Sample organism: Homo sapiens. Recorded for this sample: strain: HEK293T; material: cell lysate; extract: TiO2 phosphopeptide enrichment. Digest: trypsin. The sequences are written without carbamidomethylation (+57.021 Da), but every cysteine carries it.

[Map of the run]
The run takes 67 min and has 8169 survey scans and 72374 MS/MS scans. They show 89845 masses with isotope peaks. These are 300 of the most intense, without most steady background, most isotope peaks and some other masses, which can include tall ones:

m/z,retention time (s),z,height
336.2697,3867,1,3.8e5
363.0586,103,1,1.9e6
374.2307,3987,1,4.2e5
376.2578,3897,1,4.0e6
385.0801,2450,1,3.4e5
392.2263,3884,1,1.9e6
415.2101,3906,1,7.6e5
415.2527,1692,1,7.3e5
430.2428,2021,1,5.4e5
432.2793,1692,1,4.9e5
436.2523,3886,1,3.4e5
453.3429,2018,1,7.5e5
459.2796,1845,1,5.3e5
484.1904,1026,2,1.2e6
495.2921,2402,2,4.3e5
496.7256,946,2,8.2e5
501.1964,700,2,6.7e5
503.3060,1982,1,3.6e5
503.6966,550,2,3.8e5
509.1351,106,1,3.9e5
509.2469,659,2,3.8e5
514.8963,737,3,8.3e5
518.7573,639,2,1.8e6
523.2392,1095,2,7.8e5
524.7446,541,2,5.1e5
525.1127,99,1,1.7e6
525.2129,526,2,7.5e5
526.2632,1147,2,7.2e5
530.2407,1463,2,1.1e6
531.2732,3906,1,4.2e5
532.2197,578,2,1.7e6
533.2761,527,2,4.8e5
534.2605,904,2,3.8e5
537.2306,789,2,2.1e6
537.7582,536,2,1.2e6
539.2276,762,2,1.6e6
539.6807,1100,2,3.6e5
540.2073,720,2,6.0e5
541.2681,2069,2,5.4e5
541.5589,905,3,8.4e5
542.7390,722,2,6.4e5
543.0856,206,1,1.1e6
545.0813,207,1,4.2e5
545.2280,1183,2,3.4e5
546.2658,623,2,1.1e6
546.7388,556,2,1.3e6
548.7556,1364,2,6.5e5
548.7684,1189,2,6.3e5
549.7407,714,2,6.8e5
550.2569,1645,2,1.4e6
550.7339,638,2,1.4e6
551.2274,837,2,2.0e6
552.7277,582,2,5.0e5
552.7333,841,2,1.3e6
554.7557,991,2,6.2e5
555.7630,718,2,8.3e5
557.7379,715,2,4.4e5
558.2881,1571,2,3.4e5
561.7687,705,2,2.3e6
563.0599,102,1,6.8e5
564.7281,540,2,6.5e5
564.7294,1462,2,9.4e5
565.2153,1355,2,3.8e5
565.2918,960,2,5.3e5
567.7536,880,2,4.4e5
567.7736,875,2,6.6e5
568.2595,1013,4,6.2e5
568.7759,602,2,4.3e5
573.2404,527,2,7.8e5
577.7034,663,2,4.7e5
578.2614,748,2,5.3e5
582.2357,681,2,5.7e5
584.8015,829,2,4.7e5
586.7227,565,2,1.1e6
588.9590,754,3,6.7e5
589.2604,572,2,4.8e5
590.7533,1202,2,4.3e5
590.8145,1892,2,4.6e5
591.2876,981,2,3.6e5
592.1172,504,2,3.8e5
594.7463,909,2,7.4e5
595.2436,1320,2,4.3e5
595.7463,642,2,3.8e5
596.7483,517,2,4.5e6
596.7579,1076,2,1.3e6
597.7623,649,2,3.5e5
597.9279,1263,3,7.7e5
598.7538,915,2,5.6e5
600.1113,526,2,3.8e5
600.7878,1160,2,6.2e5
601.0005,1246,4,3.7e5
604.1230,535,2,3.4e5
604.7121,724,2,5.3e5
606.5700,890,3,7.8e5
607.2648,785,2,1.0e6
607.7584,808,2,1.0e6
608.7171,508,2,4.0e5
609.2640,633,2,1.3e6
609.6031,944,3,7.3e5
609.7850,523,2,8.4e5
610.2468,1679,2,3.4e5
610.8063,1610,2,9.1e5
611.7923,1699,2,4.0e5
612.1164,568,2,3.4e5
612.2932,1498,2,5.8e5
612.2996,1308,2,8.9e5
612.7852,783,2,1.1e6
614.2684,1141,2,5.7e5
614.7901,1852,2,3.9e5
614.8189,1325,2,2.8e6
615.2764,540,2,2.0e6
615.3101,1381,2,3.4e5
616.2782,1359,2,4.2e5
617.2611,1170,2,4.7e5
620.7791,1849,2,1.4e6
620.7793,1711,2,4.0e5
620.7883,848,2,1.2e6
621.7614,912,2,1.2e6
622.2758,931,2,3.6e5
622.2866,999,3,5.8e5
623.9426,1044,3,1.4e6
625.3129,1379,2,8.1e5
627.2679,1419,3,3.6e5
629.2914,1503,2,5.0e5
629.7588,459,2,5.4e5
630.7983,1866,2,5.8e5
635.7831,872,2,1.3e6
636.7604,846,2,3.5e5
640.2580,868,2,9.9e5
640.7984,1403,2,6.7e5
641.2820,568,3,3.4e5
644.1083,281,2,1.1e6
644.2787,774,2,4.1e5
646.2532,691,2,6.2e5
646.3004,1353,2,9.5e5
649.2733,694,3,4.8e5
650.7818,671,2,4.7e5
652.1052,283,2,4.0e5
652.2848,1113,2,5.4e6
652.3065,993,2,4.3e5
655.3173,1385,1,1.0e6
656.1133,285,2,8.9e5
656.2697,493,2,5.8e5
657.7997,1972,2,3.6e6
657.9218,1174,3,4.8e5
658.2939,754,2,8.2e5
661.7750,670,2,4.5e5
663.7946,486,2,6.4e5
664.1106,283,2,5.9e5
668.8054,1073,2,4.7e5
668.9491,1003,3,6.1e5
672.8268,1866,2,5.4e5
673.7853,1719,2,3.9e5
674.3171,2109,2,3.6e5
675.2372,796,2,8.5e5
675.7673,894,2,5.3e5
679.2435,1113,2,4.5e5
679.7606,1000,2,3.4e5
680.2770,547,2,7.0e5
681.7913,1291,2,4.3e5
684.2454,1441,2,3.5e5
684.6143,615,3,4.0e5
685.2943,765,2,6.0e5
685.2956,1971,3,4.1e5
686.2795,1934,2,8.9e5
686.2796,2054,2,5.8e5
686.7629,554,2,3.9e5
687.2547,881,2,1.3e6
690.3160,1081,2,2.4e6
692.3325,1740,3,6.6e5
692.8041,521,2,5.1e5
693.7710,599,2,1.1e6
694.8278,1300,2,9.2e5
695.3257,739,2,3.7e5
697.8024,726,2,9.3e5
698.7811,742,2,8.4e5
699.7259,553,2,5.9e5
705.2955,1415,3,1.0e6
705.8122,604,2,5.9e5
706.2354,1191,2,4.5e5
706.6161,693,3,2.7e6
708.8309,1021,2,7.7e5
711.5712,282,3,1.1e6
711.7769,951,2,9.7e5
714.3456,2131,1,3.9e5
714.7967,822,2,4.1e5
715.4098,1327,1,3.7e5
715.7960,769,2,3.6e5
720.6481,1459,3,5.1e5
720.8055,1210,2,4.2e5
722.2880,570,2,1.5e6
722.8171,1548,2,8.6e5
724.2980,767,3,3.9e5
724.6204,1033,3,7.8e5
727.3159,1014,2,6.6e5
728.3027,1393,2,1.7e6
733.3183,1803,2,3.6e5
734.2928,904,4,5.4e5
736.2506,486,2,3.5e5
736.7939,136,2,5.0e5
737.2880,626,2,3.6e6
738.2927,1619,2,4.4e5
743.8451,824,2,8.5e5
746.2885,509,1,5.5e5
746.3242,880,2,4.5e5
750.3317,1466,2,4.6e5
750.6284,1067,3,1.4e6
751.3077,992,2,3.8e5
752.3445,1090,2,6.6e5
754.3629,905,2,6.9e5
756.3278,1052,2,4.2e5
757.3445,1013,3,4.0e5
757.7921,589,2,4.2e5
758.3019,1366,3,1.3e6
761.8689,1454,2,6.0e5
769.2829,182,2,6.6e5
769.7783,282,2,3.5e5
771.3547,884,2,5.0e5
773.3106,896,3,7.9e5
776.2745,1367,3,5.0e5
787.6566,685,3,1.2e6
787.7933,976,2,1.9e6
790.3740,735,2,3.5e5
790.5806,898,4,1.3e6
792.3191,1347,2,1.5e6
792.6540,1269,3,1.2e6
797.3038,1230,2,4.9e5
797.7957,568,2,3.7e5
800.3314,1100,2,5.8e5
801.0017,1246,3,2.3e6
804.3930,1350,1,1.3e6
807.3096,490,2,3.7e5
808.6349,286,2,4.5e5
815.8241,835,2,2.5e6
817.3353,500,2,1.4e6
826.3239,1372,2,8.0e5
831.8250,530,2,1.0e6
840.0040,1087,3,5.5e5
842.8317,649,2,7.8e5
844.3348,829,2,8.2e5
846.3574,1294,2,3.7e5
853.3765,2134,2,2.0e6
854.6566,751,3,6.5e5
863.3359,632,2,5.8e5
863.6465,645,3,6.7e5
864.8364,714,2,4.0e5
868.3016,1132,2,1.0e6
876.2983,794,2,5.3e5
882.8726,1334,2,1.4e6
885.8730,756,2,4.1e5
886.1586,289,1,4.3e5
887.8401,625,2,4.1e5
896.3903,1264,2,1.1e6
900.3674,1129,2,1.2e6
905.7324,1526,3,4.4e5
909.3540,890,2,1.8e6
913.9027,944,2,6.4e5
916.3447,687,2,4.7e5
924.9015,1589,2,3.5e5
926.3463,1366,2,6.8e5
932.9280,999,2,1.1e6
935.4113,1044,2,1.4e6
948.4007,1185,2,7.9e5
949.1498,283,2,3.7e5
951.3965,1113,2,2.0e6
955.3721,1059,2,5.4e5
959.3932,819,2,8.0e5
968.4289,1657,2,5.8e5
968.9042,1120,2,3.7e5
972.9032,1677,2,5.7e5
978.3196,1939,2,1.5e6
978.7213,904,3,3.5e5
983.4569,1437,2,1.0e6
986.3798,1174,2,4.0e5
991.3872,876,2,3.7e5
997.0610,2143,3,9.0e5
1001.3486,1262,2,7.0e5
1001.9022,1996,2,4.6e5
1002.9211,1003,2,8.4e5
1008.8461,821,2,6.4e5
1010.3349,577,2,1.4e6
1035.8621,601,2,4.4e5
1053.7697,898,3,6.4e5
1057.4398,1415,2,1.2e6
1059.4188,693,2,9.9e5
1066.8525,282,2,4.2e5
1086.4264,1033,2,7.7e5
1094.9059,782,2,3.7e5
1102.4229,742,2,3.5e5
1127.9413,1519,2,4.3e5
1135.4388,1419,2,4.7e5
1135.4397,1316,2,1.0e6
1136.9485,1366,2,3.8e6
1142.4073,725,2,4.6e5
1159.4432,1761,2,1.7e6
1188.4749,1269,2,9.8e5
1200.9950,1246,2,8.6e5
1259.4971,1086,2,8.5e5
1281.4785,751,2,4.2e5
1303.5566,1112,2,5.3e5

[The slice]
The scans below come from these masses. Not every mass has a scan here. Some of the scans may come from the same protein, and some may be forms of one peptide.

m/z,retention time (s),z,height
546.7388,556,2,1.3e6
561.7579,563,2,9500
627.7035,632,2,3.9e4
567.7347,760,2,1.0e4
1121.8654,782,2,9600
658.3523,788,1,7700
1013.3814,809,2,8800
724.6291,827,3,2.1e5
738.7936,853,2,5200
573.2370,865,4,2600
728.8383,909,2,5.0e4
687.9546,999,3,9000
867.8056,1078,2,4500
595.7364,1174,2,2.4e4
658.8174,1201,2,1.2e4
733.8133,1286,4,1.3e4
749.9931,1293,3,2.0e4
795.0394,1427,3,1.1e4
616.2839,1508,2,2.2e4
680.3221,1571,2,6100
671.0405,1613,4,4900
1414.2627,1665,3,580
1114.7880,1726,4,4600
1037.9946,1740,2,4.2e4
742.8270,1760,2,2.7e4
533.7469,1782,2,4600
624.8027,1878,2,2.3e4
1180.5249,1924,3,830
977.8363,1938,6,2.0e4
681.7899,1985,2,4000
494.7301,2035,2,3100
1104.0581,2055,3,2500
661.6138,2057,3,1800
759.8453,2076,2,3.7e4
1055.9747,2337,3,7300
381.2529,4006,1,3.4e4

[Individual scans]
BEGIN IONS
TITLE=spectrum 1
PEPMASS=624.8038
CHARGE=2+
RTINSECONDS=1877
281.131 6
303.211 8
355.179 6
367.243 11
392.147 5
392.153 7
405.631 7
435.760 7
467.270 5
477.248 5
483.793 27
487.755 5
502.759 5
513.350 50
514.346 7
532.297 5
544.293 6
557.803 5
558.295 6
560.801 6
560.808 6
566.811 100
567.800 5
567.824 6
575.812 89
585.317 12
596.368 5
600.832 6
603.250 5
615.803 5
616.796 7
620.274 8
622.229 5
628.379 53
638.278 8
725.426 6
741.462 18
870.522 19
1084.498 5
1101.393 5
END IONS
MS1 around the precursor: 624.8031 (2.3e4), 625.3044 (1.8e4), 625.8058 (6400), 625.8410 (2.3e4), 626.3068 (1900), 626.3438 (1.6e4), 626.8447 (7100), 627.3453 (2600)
Explained peaks:
575.812: p-98^2+
628.379: y_5
513.350: y_4
367.243: int(PLR)
638.278: b_6-98
303.211: y_2
502.759: b_9-98^2+
615.803: p-18^2+
1084.498: b_9-18
Top hit: QS(ph)PLDDPLRK
Match confidence: likely, 75%

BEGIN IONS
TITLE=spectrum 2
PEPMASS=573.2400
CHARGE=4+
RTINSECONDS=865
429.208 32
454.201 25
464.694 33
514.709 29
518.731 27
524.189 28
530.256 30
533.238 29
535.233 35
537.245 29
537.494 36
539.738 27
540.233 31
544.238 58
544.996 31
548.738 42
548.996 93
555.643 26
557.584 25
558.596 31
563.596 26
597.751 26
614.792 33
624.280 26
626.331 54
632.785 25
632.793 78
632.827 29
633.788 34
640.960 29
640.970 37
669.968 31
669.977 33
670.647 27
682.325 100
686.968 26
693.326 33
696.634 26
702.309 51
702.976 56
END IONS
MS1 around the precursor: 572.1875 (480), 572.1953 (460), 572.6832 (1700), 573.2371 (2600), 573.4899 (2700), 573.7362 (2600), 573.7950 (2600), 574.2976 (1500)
Explained peaks:
682.325: y_14^2+
632.793: y_13^2+
626.331: y_5
548.738: p-98^4+
669.977: y_20^3+
464.694: b_9-98^2+
640.960: y_19^3+
624.280: y_13-17^2+
563.596: y_17^3+
Top hit: DS(ph)STMSHTVAGGGSGDHSHQVR
Match confidence: unlikely, 30%
Also possible: DSSTMS(ph)HTVAGGGSGDHSHQVR, unlikely, 25%; DSS(ph)TMSHTVAGGGSGDHSHQVR, unlikely, 20%; DSST(ph)MSHTVAGGGSGDHSHQVR, unlikely, 15%
The peaks do not settle the modification site.

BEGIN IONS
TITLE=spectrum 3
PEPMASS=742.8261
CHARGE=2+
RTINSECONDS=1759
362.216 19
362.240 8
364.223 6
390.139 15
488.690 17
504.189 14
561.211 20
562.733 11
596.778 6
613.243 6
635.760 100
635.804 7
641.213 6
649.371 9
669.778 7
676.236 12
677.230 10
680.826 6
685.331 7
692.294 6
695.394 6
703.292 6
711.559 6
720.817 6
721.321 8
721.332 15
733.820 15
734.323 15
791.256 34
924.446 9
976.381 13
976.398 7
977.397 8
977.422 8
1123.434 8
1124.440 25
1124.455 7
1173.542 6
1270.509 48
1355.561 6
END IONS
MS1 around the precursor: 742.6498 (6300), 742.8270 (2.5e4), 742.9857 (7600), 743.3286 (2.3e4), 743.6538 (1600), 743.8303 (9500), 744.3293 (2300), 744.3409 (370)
Explained peaks: no ion series assigned
Top hit: unidentified

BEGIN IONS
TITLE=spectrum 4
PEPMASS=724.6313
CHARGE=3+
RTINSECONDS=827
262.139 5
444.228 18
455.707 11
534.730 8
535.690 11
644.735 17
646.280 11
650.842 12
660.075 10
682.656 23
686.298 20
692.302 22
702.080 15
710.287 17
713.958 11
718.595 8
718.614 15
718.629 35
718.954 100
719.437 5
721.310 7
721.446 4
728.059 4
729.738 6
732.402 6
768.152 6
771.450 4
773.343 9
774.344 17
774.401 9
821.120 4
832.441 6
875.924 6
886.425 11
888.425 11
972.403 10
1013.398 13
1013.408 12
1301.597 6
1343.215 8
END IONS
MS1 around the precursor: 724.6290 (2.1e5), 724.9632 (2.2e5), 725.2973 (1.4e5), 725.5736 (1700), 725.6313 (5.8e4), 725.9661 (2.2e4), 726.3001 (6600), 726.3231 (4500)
Explained peaks:
718.954: p-17^3+
718.629: p-18^3+
774.344: b_7
1013.398: b_18^2+
1013.408: y_18-18^2+
535.690: b_9^2+
886.425: y_8
972.403: b_9-98
773.343: y_7
262.139: y_2
Top hit: QRGSETDT(ph)DSEIHESASDK
Match confidence: possible, 45%
Also possible: QRGSETDTDS(ph)EIHESASDK, unlikely, 25%; QRGS(ph)ETDTDSEIHESASDK, unlikely, 15%; QRGSET(ph)DTDSEIHESASDK, unlikely, 5%
The peaks do not settle the modification site.

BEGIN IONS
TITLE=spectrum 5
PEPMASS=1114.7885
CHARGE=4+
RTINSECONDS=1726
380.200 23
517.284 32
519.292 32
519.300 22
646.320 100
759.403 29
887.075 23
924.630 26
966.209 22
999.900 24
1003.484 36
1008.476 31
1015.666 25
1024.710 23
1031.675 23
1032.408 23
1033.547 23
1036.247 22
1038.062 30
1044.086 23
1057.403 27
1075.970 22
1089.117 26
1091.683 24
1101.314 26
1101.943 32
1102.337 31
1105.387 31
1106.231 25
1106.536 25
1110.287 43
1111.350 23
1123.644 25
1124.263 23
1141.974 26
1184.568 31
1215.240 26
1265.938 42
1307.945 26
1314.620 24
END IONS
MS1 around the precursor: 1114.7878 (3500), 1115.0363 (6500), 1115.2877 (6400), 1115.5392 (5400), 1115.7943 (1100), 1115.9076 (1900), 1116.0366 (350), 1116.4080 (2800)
Explained peaks: no ion series assigned
Top hit: no peptide assigned

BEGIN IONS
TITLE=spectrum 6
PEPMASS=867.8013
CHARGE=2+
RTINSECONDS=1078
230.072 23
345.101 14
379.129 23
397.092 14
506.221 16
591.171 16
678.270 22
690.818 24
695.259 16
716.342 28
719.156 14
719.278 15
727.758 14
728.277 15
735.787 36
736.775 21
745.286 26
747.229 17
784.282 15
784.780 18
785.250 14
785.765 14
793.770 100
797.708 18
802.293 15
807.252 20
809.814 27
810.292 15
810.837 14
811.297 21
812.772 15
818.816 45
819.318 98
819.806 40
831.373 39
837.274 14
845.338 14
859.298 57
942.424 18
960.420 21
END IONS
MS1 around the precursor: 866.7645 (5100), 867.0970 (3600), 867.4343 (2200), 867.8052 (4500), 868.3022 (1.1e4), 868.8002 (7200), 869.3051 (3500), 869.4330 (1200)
Explained peaks: no ion series assigned
Top hit: not identified

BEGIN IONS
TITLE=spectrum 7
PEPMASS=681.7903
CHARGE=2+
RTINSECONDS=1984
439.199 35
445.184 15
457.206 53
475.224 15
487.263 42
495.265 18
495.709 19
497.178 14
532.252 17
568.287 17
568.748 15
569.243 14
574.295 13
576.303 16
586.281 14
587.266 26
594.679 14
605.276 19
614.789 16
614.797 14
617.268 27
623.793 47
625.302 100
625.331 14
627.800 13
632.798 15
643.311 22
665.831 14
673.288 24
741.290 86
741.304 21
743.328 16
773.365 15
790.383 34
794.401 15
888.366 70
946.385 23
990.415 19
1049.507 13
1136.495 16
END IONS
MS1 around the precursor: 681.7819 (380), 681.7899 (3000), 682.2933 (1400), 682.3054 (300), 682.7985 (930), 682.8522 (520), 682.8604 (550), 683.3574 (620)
Explained peaks:
741.290: y_7
888.366: y_8
457.206: b_4-18
487.263: y_5
790.383: y_8-98
617.268: y_11^2+
673.288: p-17^2+
643.311: y_7-98
568.287: y_11-98^2+
1136.495: y_10
632.798: p-98^2+
568.748: y_10^2+
475.224: b_4
574.295: y_6
Top hit: EPFTFS(ph)SPASGR
Match confidence: likely, 80%
Also possible: EPFTFSS(ph)PASGR, unlikely, 20%
The peaks do not settle the modification site.

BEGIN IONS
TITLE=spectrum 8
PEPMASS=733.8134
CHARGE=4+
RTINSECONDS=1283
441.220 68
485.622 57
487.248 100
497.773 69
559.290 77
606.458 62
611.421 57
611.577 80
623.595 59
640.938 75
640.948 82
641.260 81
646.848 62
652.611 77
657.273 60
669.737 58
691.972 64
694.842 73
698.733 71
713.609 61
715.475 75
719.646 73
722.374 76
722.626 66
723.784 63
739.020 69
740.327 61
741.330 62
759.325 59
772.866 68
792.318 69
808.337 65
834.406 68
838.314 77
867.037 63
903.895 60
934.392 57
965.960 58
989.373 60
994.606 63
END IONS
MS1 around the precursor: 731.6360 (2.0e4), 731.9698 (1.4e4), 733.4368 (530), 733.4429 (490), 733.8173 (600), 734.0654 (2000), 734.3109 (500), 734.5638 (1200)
Explained peaks:
487.248: y_4
792.318: b_20^3+
834.406: y_7
934.392: b_16^2+
Top hit: S(ph)VEDVRPHHTDANNQSACFEAPDQK
Match confidence: possible, 55%

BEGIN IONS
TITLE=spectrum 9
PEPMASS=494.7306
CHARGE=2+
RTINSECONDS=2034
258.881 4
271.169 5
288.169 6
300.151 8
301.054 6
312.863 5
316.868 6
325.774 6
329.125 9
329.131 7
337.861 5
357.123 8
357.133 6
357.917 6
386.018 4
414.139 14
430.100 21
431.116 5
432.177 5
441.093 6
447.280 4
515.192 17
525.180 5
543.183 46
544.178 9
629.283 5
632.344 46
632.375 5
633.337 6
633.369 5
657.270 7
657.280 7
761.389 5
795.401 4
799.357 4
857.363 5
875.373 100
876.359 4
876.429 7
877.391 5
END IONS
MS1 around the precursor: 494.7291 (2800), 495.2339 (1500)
Explained peaks:
875.373: y_6
632.344: y_5
543.183: b_4
430.100: int(Y(ph)GE)
515.192: a_4
414.139: b_3
329.125: a_2
357.123: b_2
288.169: y_4^2+
525.180: b_4-18
857.363: y_6-18
Top hit: IY(ph)GELWK
Match confidence: probable, 90%

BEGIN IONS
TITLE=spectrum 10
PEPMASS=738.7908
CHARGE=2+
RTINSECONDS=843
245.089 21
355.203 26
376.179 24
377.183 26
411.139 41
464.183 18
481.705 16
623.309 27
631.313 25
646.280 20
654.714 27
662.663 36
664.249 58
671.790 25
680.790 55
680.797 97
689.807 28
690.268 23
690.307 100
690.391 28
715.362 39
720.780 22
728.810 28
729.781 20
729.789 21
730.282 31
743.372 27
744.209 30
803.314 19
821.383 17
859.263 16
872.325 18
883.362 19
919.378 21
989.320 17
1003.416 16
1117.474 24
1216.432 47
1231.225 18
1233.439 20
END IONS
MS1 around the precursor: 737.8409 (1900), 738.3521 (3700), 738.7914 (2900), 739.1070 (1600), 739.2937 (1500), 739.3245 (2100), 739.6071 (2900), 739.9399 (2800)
Explained peaks:
1216.432: y_9-17
411.139: b_3
730.282: p-17^2+
689.807: p-98^2+
729.789: p-18^2+
1233.439: y_9
646.280: y_10-98^2+
803.314: b_7-18
Top hit: SRS(ph)TTAHS(ph)WQR
Match confidence: unlikely, 35%
Also possible: S(ph)RSTTAHS(ph)WQR, unlikely, 15%; SRSTT(ph)AHS(ph)WQR, unlikely, 15%; SRST(ph)TAHS(ph)WQR, unlikely, 10%
The peaks do not settle the modification site.

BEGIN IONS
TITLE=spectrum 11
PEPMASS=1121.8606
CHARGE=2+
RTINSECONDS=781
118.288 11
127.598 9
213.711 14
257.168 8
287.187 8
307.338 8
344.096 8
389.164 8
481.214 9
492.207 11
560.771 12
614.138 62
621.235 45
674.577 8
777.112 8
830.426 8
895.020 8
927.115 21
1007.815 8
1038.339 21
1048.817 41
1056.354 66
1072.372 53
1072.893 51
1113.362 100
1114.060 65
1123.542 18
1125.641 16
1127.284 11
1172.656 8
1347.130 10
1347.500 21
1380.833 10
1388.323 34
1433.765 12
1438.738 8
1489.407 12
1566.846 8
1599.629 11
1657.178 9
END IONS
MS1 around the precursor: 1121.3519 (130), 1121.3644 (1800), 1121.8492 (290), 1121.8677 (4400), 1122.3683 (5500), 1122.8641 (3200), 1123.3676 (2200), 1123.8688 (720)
Explained peaks: no ion series assigned
Top hit: no confident match

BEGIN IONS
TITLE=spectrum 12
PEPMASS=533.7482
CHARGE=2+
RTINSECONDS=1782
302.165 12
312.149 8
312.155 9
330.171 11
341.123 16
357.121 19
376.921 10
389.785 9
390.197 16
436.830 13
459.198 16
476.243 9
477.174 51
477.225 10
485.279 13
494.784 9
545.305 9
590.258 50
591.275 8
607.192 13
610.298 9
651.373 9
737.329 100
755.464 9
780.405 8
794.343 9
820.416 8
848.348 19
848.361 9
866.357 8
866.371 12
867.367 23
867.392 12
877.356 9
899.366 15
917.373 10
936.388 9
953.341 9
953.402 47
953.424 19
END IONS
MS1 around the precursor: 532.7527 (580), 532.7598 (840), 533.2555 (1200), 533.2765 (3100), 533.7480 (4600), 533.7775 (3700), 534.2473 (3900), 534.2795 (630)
Explained peaks:
737.329: y_5
477.174: y_3
590.258: y_4
953.402: y_7
357.121: int(IY(ph))
866.371: y_6
330.171: b_3
848.361: y_6-18
312.155: b_3-18
Top hit: LSEFIY(ph)SK
Match confidence: confident, 99%

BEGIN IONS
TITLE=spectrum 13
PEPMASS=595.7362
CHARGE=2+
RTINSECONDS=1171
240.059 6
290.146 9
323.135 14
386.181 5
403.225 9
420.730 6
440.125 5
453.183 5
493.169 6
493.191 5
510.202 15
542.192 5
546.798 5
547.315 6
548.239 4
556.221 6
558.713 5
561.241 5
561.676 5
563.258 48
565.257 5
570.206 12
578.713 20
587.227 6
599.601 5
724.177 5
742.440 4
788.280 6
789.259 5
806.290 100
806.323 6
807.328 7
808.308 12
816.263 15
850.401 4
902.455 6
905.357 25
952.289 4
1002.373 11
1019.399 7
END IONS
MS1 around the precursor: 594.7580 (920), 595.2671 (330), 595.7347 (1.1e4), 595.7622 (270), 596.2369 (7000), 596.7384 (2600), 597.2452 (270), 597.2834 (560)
Explained peaks:
806.290: y_5
563.258: y_4
905.357: y_6
510.202: y_7^2+
1002.373: y_7-17
290.146: y_2
403.225: y_3
1019.399: y_7
587.227: p-17^2+
788.280: y_5-18
453.183: y_6^2+
789.259: y_5-17
558.713: y_8-17^2+
Top hit: GNNVY(ph)CLDR
Match confidence: confident, 99%

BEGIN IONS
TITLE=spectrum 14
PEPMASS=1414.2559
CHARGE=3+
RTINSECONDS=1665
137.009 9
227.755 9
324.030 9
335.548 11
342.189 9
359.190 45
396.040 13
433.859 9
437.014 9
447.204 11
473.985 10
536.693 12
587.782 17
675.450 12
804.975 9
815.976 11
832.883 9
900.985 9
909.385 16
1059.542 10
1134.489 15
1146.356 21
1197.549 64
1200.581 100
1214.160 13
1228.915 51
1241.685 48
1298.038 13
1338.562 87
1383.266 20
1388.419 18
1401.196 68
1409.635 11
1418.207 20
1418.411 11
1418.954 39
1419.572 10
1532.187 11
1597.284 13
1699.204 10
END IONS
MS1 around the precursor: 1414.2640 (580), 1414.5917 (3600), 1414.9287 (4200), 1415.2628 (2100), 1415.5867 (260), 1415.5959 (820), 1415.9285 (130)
Explained peaks: no ion series assigned
Top hit: unidentified

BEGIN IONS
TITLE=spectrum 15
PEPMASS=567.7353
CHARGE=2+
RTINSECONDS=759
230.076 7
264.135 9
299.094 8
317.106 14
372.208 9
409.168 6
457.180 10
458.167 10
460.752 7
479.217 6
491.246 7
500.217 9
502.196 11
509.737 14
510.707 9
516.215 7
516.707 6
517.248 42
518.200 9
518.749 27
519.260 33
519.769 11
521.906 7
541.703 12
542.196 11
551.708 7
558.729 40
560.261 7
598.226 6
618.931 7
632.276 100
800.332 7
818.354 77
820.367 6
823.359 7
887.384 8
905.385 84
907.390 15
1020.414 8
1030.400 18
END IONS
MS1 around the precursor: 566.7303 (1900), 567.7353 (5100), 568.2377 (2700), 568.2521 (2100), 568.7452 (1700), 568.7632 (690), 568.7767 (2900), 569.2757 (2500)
Explained peaks:
632.276: y_5
905.385: y_7
818.354: y_6
517.248: y_4
558.729: p-18^2+
317.106: b_3
502.196: y_8-17^2+
510.707: y_8^2+
500.217: y_4-17
299.094: b_3-18
887.384: y_7-18
1020.414: y_8
230.076: b_2
Top hit: NDSWDNNNR
Match confidence: confident, 99%

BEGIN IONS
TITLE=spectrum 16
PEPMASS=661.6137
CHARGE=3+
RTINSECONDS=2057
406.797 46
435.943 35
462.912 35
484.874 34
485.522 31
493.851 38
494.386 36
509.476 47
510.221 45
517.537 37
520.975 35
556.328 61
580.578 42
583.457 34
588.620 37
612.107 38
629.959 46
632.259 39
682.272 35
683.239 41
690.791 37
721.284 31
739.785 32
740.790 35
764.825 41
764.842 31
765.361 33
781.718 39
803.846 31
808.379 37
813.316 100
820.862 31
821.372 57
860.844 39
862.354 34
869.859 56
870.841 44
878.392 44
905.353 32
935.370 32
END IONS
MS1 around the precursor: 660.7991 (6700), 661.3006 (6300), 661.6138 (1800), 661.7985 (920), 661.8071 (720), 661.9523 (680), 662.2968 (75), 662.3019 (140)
Explained peaks:
813.316: y_14^2+
869.859: y_15^2+
690.791: y_13-98^2+
739.785: y_13^2+
905.353: y_8
935.370: y_16^2+
820.862: y_15-98^2+
Top hit: IMLFTNEDNPHGNDS(ph)AK
Match confidence: probable, 90%

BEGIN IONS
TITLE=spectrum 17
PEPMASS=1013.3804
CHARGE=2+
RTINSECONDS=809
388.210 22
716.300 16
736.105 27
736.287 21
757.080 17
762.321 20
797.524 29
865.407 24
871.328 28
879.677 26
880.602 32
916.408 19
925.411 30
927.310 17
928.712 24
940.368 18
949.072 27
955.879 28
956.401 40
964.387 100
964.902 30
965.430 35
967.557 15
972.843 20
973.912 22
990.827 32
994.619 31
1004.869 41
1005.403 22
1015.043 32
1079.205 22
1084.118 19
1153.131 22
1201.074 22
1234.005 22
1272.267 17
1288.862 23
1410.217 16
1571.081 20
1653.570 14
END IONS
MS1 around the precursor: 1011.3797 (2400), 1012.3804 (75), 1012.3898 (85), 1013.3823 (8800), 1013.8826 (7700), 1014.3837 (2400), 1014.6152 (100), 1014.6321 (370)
Explained peaks: no ion series assigned
Top hit: not identified

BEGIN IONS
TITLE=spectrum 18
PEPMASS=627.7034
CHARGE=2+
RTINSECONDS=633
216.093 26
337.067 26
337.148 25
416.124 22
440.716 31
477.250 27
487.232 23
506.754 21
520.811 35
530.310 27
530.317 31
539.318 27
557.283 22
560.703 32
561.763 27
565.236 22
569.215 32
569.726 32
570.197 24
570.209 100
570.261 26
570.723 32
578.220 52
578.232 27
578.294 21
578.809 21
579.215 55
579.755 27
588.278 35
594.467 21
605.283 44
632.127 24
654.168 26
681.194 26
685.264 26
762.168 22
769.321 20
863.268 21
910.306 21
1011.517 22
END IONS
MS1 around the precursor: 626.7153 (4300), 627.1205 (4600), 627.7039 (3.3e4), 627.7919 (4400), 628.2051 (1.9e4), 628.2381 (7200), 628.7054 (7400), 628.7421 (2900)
Explained peaks: no ion series assigned
Top hit: M(ox)PT(ph)QS(ph)EEEK
Match confidence: possible, 45%

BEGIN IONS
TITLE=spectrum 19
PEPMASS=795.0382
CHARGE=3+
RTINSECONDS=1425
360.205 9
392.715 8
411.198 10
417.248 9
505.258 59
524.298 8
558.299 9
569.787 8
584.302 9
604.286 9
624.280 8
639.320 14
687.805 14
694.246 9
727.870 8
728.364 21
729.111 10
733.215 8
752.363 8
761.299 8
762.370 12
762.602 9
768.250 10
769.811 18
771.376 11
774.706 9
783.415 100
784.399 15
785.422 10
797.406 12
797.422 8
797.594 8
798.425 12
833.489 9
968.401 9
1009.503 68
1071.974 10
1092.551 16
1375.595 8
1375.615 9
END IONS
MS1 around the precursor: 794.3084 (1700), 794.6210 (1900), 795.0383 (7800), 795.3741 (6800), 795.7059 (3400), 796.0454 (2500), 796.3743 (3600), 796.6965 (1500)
Explained peaks:
783.415: y_8
1009.503: y_10
505.258: y_10^2+
762.370: p-98^3+
411.198: int(PQGQ)
558.299: y_5
797.422: b_8
Top hit: LQQGAGLES(ph)PQGQPEPGAASPQR
Match confidence: possible, 60%

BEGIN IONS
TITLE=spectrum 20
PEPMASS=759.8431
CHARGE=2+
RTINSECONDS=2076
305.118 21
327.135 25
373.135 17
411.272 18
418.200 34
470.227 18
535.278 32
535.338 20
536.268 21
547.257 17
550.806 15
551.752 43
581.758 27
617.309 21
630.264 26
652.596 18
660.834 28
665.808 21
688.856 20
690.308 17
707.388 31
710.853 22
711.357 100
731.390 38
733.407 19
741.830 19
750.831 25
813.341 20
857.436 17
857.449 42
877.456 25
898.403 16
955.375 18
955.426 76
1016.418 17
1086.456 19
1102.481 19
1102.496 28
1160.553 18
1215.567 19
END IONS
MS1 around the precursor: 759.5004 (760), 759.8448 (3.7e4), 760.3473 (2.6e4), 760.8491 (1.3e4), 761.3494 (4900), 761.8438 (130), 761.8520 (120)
Explained peaks:
955.426: y_9
551.752: y_10^2+
857.449: y_9-98
535.278: y_5
1102.496: y_10
750.831: p-18^2+
710.853: p-98^2+
665.808: y_12^2+
1215.567: y_11
690.308: b_7-98
898.403: y_8
Top hit: TSDIFGS(ph)PVTATSR
Match confidence: probable, 90%

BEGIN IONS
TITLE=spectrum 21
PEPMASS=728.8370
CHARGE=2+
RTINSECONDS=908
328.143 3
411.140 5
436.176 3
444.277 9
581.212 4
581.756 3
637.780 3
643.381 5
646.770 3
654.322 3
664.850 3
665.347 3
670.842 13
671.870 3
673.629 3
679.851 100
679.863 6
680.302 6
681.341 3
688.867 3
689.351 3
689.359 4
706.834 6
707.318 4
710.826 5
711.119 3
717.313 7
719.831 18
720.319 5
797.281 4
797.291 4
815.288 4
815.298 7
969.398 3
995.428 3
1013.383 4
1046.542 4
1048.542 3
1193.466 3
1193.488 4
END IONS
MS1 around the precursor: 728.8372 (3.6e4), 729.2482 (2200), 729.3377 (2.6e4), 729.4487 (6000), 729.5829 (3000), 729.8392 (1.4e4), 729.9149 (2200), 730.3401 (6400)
Explained peaks:
679.851: p-98^2+
719.831: p-18^2+
444.277: y_4
717.313: b_7-98
720.319: p-17^2+
411.140: b_3
1046.542: y_10
581.212: b_5-18
1013.383: b_9
797.281: b_7-18
815.288: b_7
1193.488: b_11-18
646.770: b_12-18^2+
Top hit: RSS(ph)TSSEPTPTVK
Match confidence: possible, 45%
Also possible: RS(ph)STSSEPTPTVK, unlikely, 30%; RSSTS(ph)SEPTPTVK, unlikely, 5%
The peaks do not settle the modification site.

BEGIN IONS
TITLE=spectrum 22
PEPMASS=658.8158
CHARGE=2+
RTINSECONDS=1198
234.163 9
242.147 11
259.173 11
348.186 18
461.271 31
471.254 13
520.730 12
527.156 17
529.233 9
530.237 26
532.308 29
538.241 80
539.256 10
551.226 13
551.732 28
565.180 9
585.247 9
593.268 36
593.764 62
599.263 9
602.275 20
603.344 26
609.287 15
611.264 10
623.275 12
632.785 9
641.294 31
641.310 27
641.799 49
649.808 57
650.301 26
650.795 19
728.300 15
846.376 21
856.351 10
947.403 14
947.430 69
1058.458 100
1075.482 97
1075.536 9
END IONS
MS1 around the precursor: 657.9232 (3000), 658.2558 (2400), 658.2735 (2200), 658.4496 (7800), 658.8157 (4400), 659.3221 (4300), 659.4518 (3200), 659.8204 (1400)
Explained peaks:
1058.458: y_9-17
1075.482: y_9
538.241: y_9^2+
947.430: y_8
593.764: y_10-17^2+
649.808: p-18^2+
593.268: y_10-18^2+
461.271: y_4
532.308: y_5
650.301: p-17^2+
603.344: y_6
846.376: y_7
602.275: y_10^2+
348.186: y_3
471.254: b_4
242.147: b_2
856.351: b_7
529.233: y_9-18^2+
Top hit: LQQTY(ph)AALNSK
Match confidence: confident, 99%

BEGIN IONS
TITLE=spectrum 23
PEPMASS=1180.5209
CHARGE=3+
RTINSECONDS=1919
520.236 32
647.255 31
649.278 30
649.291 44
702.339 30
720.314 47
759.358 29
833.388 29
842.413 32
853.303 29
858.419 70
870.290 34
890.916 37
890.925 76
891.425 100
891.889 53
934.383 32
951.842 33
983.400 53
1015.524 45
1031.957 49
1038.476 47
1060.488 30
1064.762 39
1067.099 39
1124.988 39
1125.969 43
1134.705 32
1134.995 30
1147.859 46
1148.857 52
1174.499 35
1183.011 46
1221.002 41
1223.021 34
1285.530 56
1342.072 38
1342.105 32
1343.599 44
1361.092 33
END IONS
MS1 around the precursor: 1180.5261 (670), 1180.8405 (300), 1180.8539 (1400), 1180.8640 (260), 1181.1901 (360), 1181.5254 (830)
Explained peaks:
891.425: y_16^2+ isotope
890.925: y_16^2+
858.419: b_9
720.314: y_6
1147.859: p-98^3+
1221.002: y_21^2+
520.236: y_4
1342.105: y_24-98^2+
649.278: y_5
759.358: b_8
833.388: y_15-18^2+
Top hit: APVSSTESVIQSNT(ph)PT(ph)PPPSQPLNETAEEESR
Match confidence: unlikely, 15%
Also possible: APVSSTESVIQSNT(ph)PTPPPS(ph)QPLNETAEEESR, unlikely, 10%; APVSSTESVIQSNTPT(ph)PPPS(ph)QPLNETAEEESR, unlikely, 10%; APVSSTESVIQSNT(ph)PTPPPSQPLNET(ph)AEEESR, unlikely, 5%
The peaks do not settle the modification site.

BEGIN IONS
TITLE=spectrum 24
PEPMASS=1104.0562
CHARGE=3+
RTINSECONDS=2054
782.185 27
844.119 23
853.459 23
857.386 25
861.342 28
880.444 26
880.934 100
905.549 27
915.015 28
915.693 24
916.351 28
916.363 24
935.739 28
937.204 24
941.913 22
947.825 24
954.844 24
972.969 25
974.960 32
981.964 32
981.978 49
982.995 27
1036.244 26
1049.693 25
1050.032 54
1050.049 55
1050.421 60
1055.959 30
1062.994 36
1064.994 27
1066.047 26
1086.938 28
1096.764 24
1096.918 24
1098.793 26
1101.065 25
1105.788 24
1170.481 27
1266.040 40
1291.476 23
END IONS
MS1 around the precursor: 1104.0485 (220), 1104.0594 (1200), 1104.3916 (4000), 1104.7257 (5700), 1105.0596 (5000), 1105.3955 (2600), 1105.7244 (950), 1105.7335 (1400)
Explained peaks: no ion series assigned
Top hit: no reliable match

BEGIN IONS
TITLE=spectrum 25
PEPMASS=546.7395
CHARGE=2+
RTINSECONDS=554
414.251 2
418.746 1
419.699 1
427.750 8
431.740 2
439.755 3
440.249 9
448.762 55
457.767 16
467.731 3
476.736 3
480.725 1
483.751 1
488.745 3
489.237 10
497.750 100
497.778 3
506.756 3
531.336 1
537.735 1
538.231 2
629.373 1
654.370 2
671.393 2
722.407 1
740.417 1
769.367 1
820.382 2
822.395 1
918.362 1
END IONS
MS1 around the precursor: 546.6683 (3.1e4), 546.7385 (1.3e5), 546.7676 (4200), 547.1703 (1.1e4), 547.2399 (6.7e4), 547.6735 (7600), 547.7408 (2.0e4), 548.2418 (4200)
Explained peaks:
497.750: p-98^2+
820.382: b_7-98
414.251: y_7-98^2+
671.393: y_6-98
538.231: p-17^2+
918.362: b_7
537.735: p-18^2+
531.336: y_4
769.367: y_6
Top hit: S(ph)RS(ph)ASLRR
Match confidence: likely, 80%
Also possible: S(ph)RSAS(ph)LRR, unlikely, 15%
The peaks do not settle the modification site.

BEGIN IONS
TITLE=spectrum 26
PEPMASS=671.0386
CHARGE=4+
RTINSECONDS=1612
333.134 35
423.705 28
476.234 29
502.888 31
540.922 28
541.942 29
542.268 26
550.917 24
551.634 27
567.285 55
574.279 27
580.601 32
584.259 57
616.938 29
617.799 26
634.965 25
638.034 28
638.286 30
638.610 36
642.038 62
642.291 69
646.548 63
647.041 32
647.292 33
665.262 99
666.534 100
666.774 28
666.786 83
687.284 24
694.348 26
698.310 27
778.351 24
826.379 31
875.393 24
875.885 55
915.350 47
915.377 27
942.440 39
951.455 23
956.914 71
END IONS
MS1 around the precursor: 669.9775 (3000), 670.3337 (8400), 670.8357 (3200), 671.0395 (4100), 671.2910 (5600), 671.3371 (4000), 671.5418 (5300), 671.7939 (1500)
Explained peaks:
666.534: p-18^4+
665.262: y_5
666.786: p-17^4+
646.548: p-98^4+
567.285: y_5-98
333.134: y_5^2+
476.234: b_8^2+
423.705: b_7-18^2+
687.284: y_16^3+
951.455: b_8
Top hit: QQDLHLESPQRQPEYS(ph)PES(ph)PR
Match confidence: unlikely, 20%
Also possible: QQDLHLES(ph)PQRQPEYSPES(ph)PR, unlikely, 20%; QQDLHLESPQRQPEY(ph)SPES(ph)PR, unlikely, 15%
The peaks do not settle the modification site.

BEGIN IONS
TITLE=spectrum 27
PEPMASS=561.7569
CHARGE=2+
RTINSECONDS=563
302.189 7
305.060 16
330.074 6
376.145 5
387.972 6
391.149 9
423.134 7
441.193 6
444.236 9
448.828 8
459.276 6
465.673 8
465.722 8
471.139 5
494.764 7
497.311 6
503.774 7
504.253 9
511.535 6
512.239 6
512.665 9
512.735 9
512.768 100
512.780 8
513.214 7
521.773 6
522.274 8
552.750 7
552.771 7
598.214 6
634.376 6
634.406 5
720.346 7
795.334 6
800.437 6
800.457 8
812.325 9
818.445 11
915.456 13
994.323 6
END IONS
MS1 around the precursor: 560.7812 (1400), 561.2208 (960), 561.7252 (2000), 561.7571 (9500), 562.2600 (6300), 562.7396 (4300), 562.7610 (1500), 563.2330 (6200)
Explained peaks:
512.768: p-98^2+
305.060: b_2
818.445: y_8
444.236: y_9-98^2+
552.750: p-18^2+
497.311: y_5
800.437: y_8-18
634.376: y_6
471.139: b_4-18
Top hit: HS(ph)PSHPVGPK
Match confidence: possible, 55%

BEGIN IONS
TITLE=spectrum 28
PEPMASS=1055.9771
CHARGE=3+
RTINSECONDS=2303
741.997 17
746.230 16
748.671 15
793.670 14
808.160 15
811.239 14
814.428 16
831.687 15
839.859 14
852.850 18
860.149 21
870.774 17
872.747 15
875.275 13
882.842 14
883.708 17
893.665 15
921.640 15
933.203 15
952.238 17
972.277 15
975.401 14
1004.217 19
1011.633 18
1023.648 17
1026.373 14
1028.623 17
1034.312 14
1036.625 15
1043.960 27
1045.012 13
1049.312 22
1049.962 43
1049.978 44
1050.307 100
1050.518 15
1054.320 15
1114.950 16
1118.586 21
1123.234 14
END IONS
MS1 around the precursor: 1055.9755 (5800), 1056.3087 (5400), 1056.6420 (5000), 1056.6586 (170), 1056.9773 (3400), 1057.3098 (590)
Explained peaks: no ion series assigned
Top hit: no reliable match

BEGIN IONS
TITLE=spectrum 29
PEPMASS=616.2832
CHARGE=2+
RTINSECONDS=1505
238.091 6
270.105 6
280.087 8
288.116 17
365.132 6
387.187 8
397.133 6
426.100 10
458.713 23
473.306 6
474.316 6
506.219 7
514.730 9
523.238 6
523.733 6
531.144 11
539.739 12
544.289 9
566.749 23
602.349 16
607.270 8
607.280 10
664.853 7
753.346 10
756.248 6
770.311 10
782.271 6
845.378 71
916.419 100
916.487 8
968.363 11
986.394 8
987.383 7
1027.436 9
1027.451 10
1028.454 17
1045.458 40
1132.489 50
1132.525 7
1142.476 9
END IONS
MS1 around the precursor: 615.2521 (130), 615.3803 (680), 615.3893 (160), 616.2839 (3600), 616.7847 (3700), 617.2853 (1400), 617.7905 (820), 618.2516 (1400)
Explained peaks:
916.419: y_7
845.378: y_6
1132.489: y_9
1045.458: y_8
458.713: y_7^2+
566.749: y_9^2+
288.116: int(SEA)
602.349: y_5
531.144: int(SEAY(ph))
607.280: p-18^2+
1027.451: y_8-18
986.394: b_8
387.187: b_4
523.238: y_8^2+
473.306: y_4
Top hit: VSEAY(ph)ENLVK
Match confidence: confident, 99%

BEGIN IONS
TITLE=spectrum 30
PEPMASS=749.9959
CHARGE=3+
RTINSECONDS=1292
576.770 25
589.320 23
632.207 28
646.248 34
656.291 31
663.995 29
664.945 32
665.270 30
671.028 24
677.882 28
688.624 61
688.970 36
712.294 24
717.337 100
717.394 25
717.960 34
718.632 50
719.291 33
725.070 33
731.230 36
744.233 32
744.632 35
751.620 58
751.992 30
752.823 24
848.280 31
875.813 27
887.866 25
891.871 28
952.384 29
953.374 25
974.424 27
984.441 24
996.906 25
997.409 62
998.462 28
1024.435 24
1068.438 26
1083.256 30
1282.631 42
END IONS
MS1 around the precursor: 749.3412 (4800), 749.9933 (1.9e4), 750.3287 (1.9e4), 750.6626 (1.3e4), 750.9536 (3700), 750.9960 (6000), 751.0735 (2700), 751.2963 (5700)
Explained peaks:
717.337: p-98^3+
688.624: y_18^3+
664.945: y_17^3+
952.384: b_17^2+
996.906: y_17^2+
887.866: b_16^2+
712.294: y_19^3+
Top hit: IAAPELHKGDSDS(ph)EEDEPTK
Match confidence: unlikely, 35%
Also possible: IAAPELHKGDS(ph)DSEEDEPTK, unlikely, 20%
The peaks do not settle the modification site.

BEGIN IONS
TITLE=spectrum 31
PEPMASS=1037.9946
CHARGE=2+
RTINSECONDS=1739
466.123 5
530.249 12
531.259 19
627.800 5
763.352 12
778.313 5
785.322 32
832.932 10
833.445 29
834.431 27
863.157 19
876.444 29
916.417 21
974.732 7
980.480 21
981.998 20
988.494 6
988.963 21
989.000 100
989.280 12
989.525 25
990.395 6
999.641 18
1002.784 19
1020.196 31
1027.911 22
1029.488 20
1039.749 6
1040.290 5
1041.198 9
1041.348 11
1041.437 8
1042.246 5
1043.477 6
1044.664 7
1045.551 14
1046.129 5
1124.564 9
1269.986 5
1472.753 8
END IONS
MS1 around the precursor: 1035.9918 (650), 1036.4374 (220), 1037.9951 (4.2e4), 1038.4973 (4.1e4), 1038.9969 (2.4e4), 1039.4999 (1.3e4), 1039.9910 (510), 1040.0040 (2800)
Explained peaks: no ion series assigned
Top hit: unassigned

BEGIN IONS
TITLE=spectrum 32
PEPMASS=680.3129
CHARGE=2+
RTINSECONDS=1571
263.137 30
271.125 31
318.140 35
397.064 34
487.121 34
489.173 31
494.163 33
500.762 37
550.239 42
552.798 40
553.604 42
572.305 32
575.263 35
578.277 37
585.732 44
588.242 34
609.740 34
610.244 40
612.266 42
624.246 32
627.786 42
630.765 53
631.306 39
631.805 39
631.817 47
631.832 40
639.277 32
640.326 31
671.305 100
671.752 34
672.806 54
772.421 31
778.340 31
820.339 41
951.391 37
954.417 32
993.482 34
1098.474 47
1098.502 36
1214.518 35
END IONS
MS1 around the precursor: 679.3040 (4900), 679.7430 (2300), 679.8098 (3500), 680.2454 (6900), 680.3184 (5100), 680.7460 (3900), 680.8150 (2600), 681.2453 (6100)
Explained peaks:
671.305: p-18^2+
951.391: b_7
1214.518: y_9-17
572.305: y_4
772.421: y_6
Top hit: KESY(ph)SIYVYK
Match confidence: possible, 60%
Also possible: KES(ph)YSIYVYK, unlikely, 30%
The peaks do not settle the modification site.

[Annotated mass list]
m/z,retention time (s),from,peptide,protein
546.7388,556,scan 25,S(ph)RS(ph)ASLRR (site uncertain),SRSF7
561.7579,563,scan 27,HS(ph)PSHPVGPK (uncertain),"TNRC6B, if the peptide is right"
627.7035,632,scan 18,M(ox)PT(ph)QS(ph)EEEK (only a guess),"MTA3, if the peptide is right"
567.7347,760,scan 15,NDSWDNNNR,TNRC6B
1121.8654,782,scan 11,no label,-
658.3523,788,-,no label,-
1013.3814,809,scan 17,no label,-
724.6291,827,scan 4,QRGSETDT(ph)DSEIHESASDK (site uncertain),PRRC2C
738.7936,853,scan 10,SRS(ph)TTAHS(ph)WQR (only a guess),"GPATCH8, if the peptide is right"
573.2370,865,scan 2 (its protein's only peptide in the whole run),DS(ph)STMSHTVAGGGSGDHSHQVR (site uncertain),PRKCI (rests on one peptide)
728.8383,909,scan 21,RSS(ph)TSSEPTPTVK (site uncertain),SPECC1L
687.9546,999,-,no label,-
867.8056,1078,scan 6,no label,-
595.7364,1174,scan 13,GNNVY(ph)CLDR,COPA
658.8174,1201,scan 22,LQQTY(ph)AALNSK,IQGAP1
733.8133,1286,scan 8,S(ph)VEDVRPHHTDANNQSACFEAPDQK (uncertain),"PRRC2C, if the peptide is right"
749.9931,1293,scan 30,IAAPELHKGDSDS(ph)EEDEPTK (only a guess),"PRCC, if the peptide is right"
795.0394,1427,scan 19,LQQGAGLES(ph)PQGQPEPGAASPQR (uncertain),"CCDC86, if the peptide is right"
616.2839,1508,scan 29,VSEAY(ph)ENLVK,AMOT
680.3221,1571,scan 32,KESY(ph)SIYVYK (site uncertain),H2BC26 (or a close relative)
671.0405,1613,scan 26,QQDLHLESPQRQPEYS(ph)PES(ph)PR (only a guess),"CCDC86, if the peptide is right"
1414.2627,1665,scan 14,no label,-
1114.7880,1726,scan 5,no label,-
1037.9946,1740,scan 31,no label,-
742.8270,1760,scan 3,no label,-
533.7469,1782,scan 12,LSEFIY(ph)SK,TASOR
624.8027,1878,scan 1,QS(ph)PLDDPLRK (uncertain),"TTC7B, if the peptide is right"
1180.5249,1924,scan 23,APVSSTESVIQSNT(ph)PT(ph)PPPSQPLNETAEEESR (only a guess),"EML4, if the peptide is right"
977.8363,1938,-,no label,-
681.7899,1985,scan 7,EPFTFS(ph)SPASGR (site uncertain),TAF2
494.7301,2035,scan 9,IY(ph)GELWK,MEMO1
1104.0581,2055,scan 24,no label,-
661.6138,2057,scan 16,IMLFTNEDNPHGNDS(ph)AK,XRCC6
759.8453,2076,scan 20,TSDIFGS(ph)PVTATSR,JPT2
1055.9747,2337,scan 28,no label,-
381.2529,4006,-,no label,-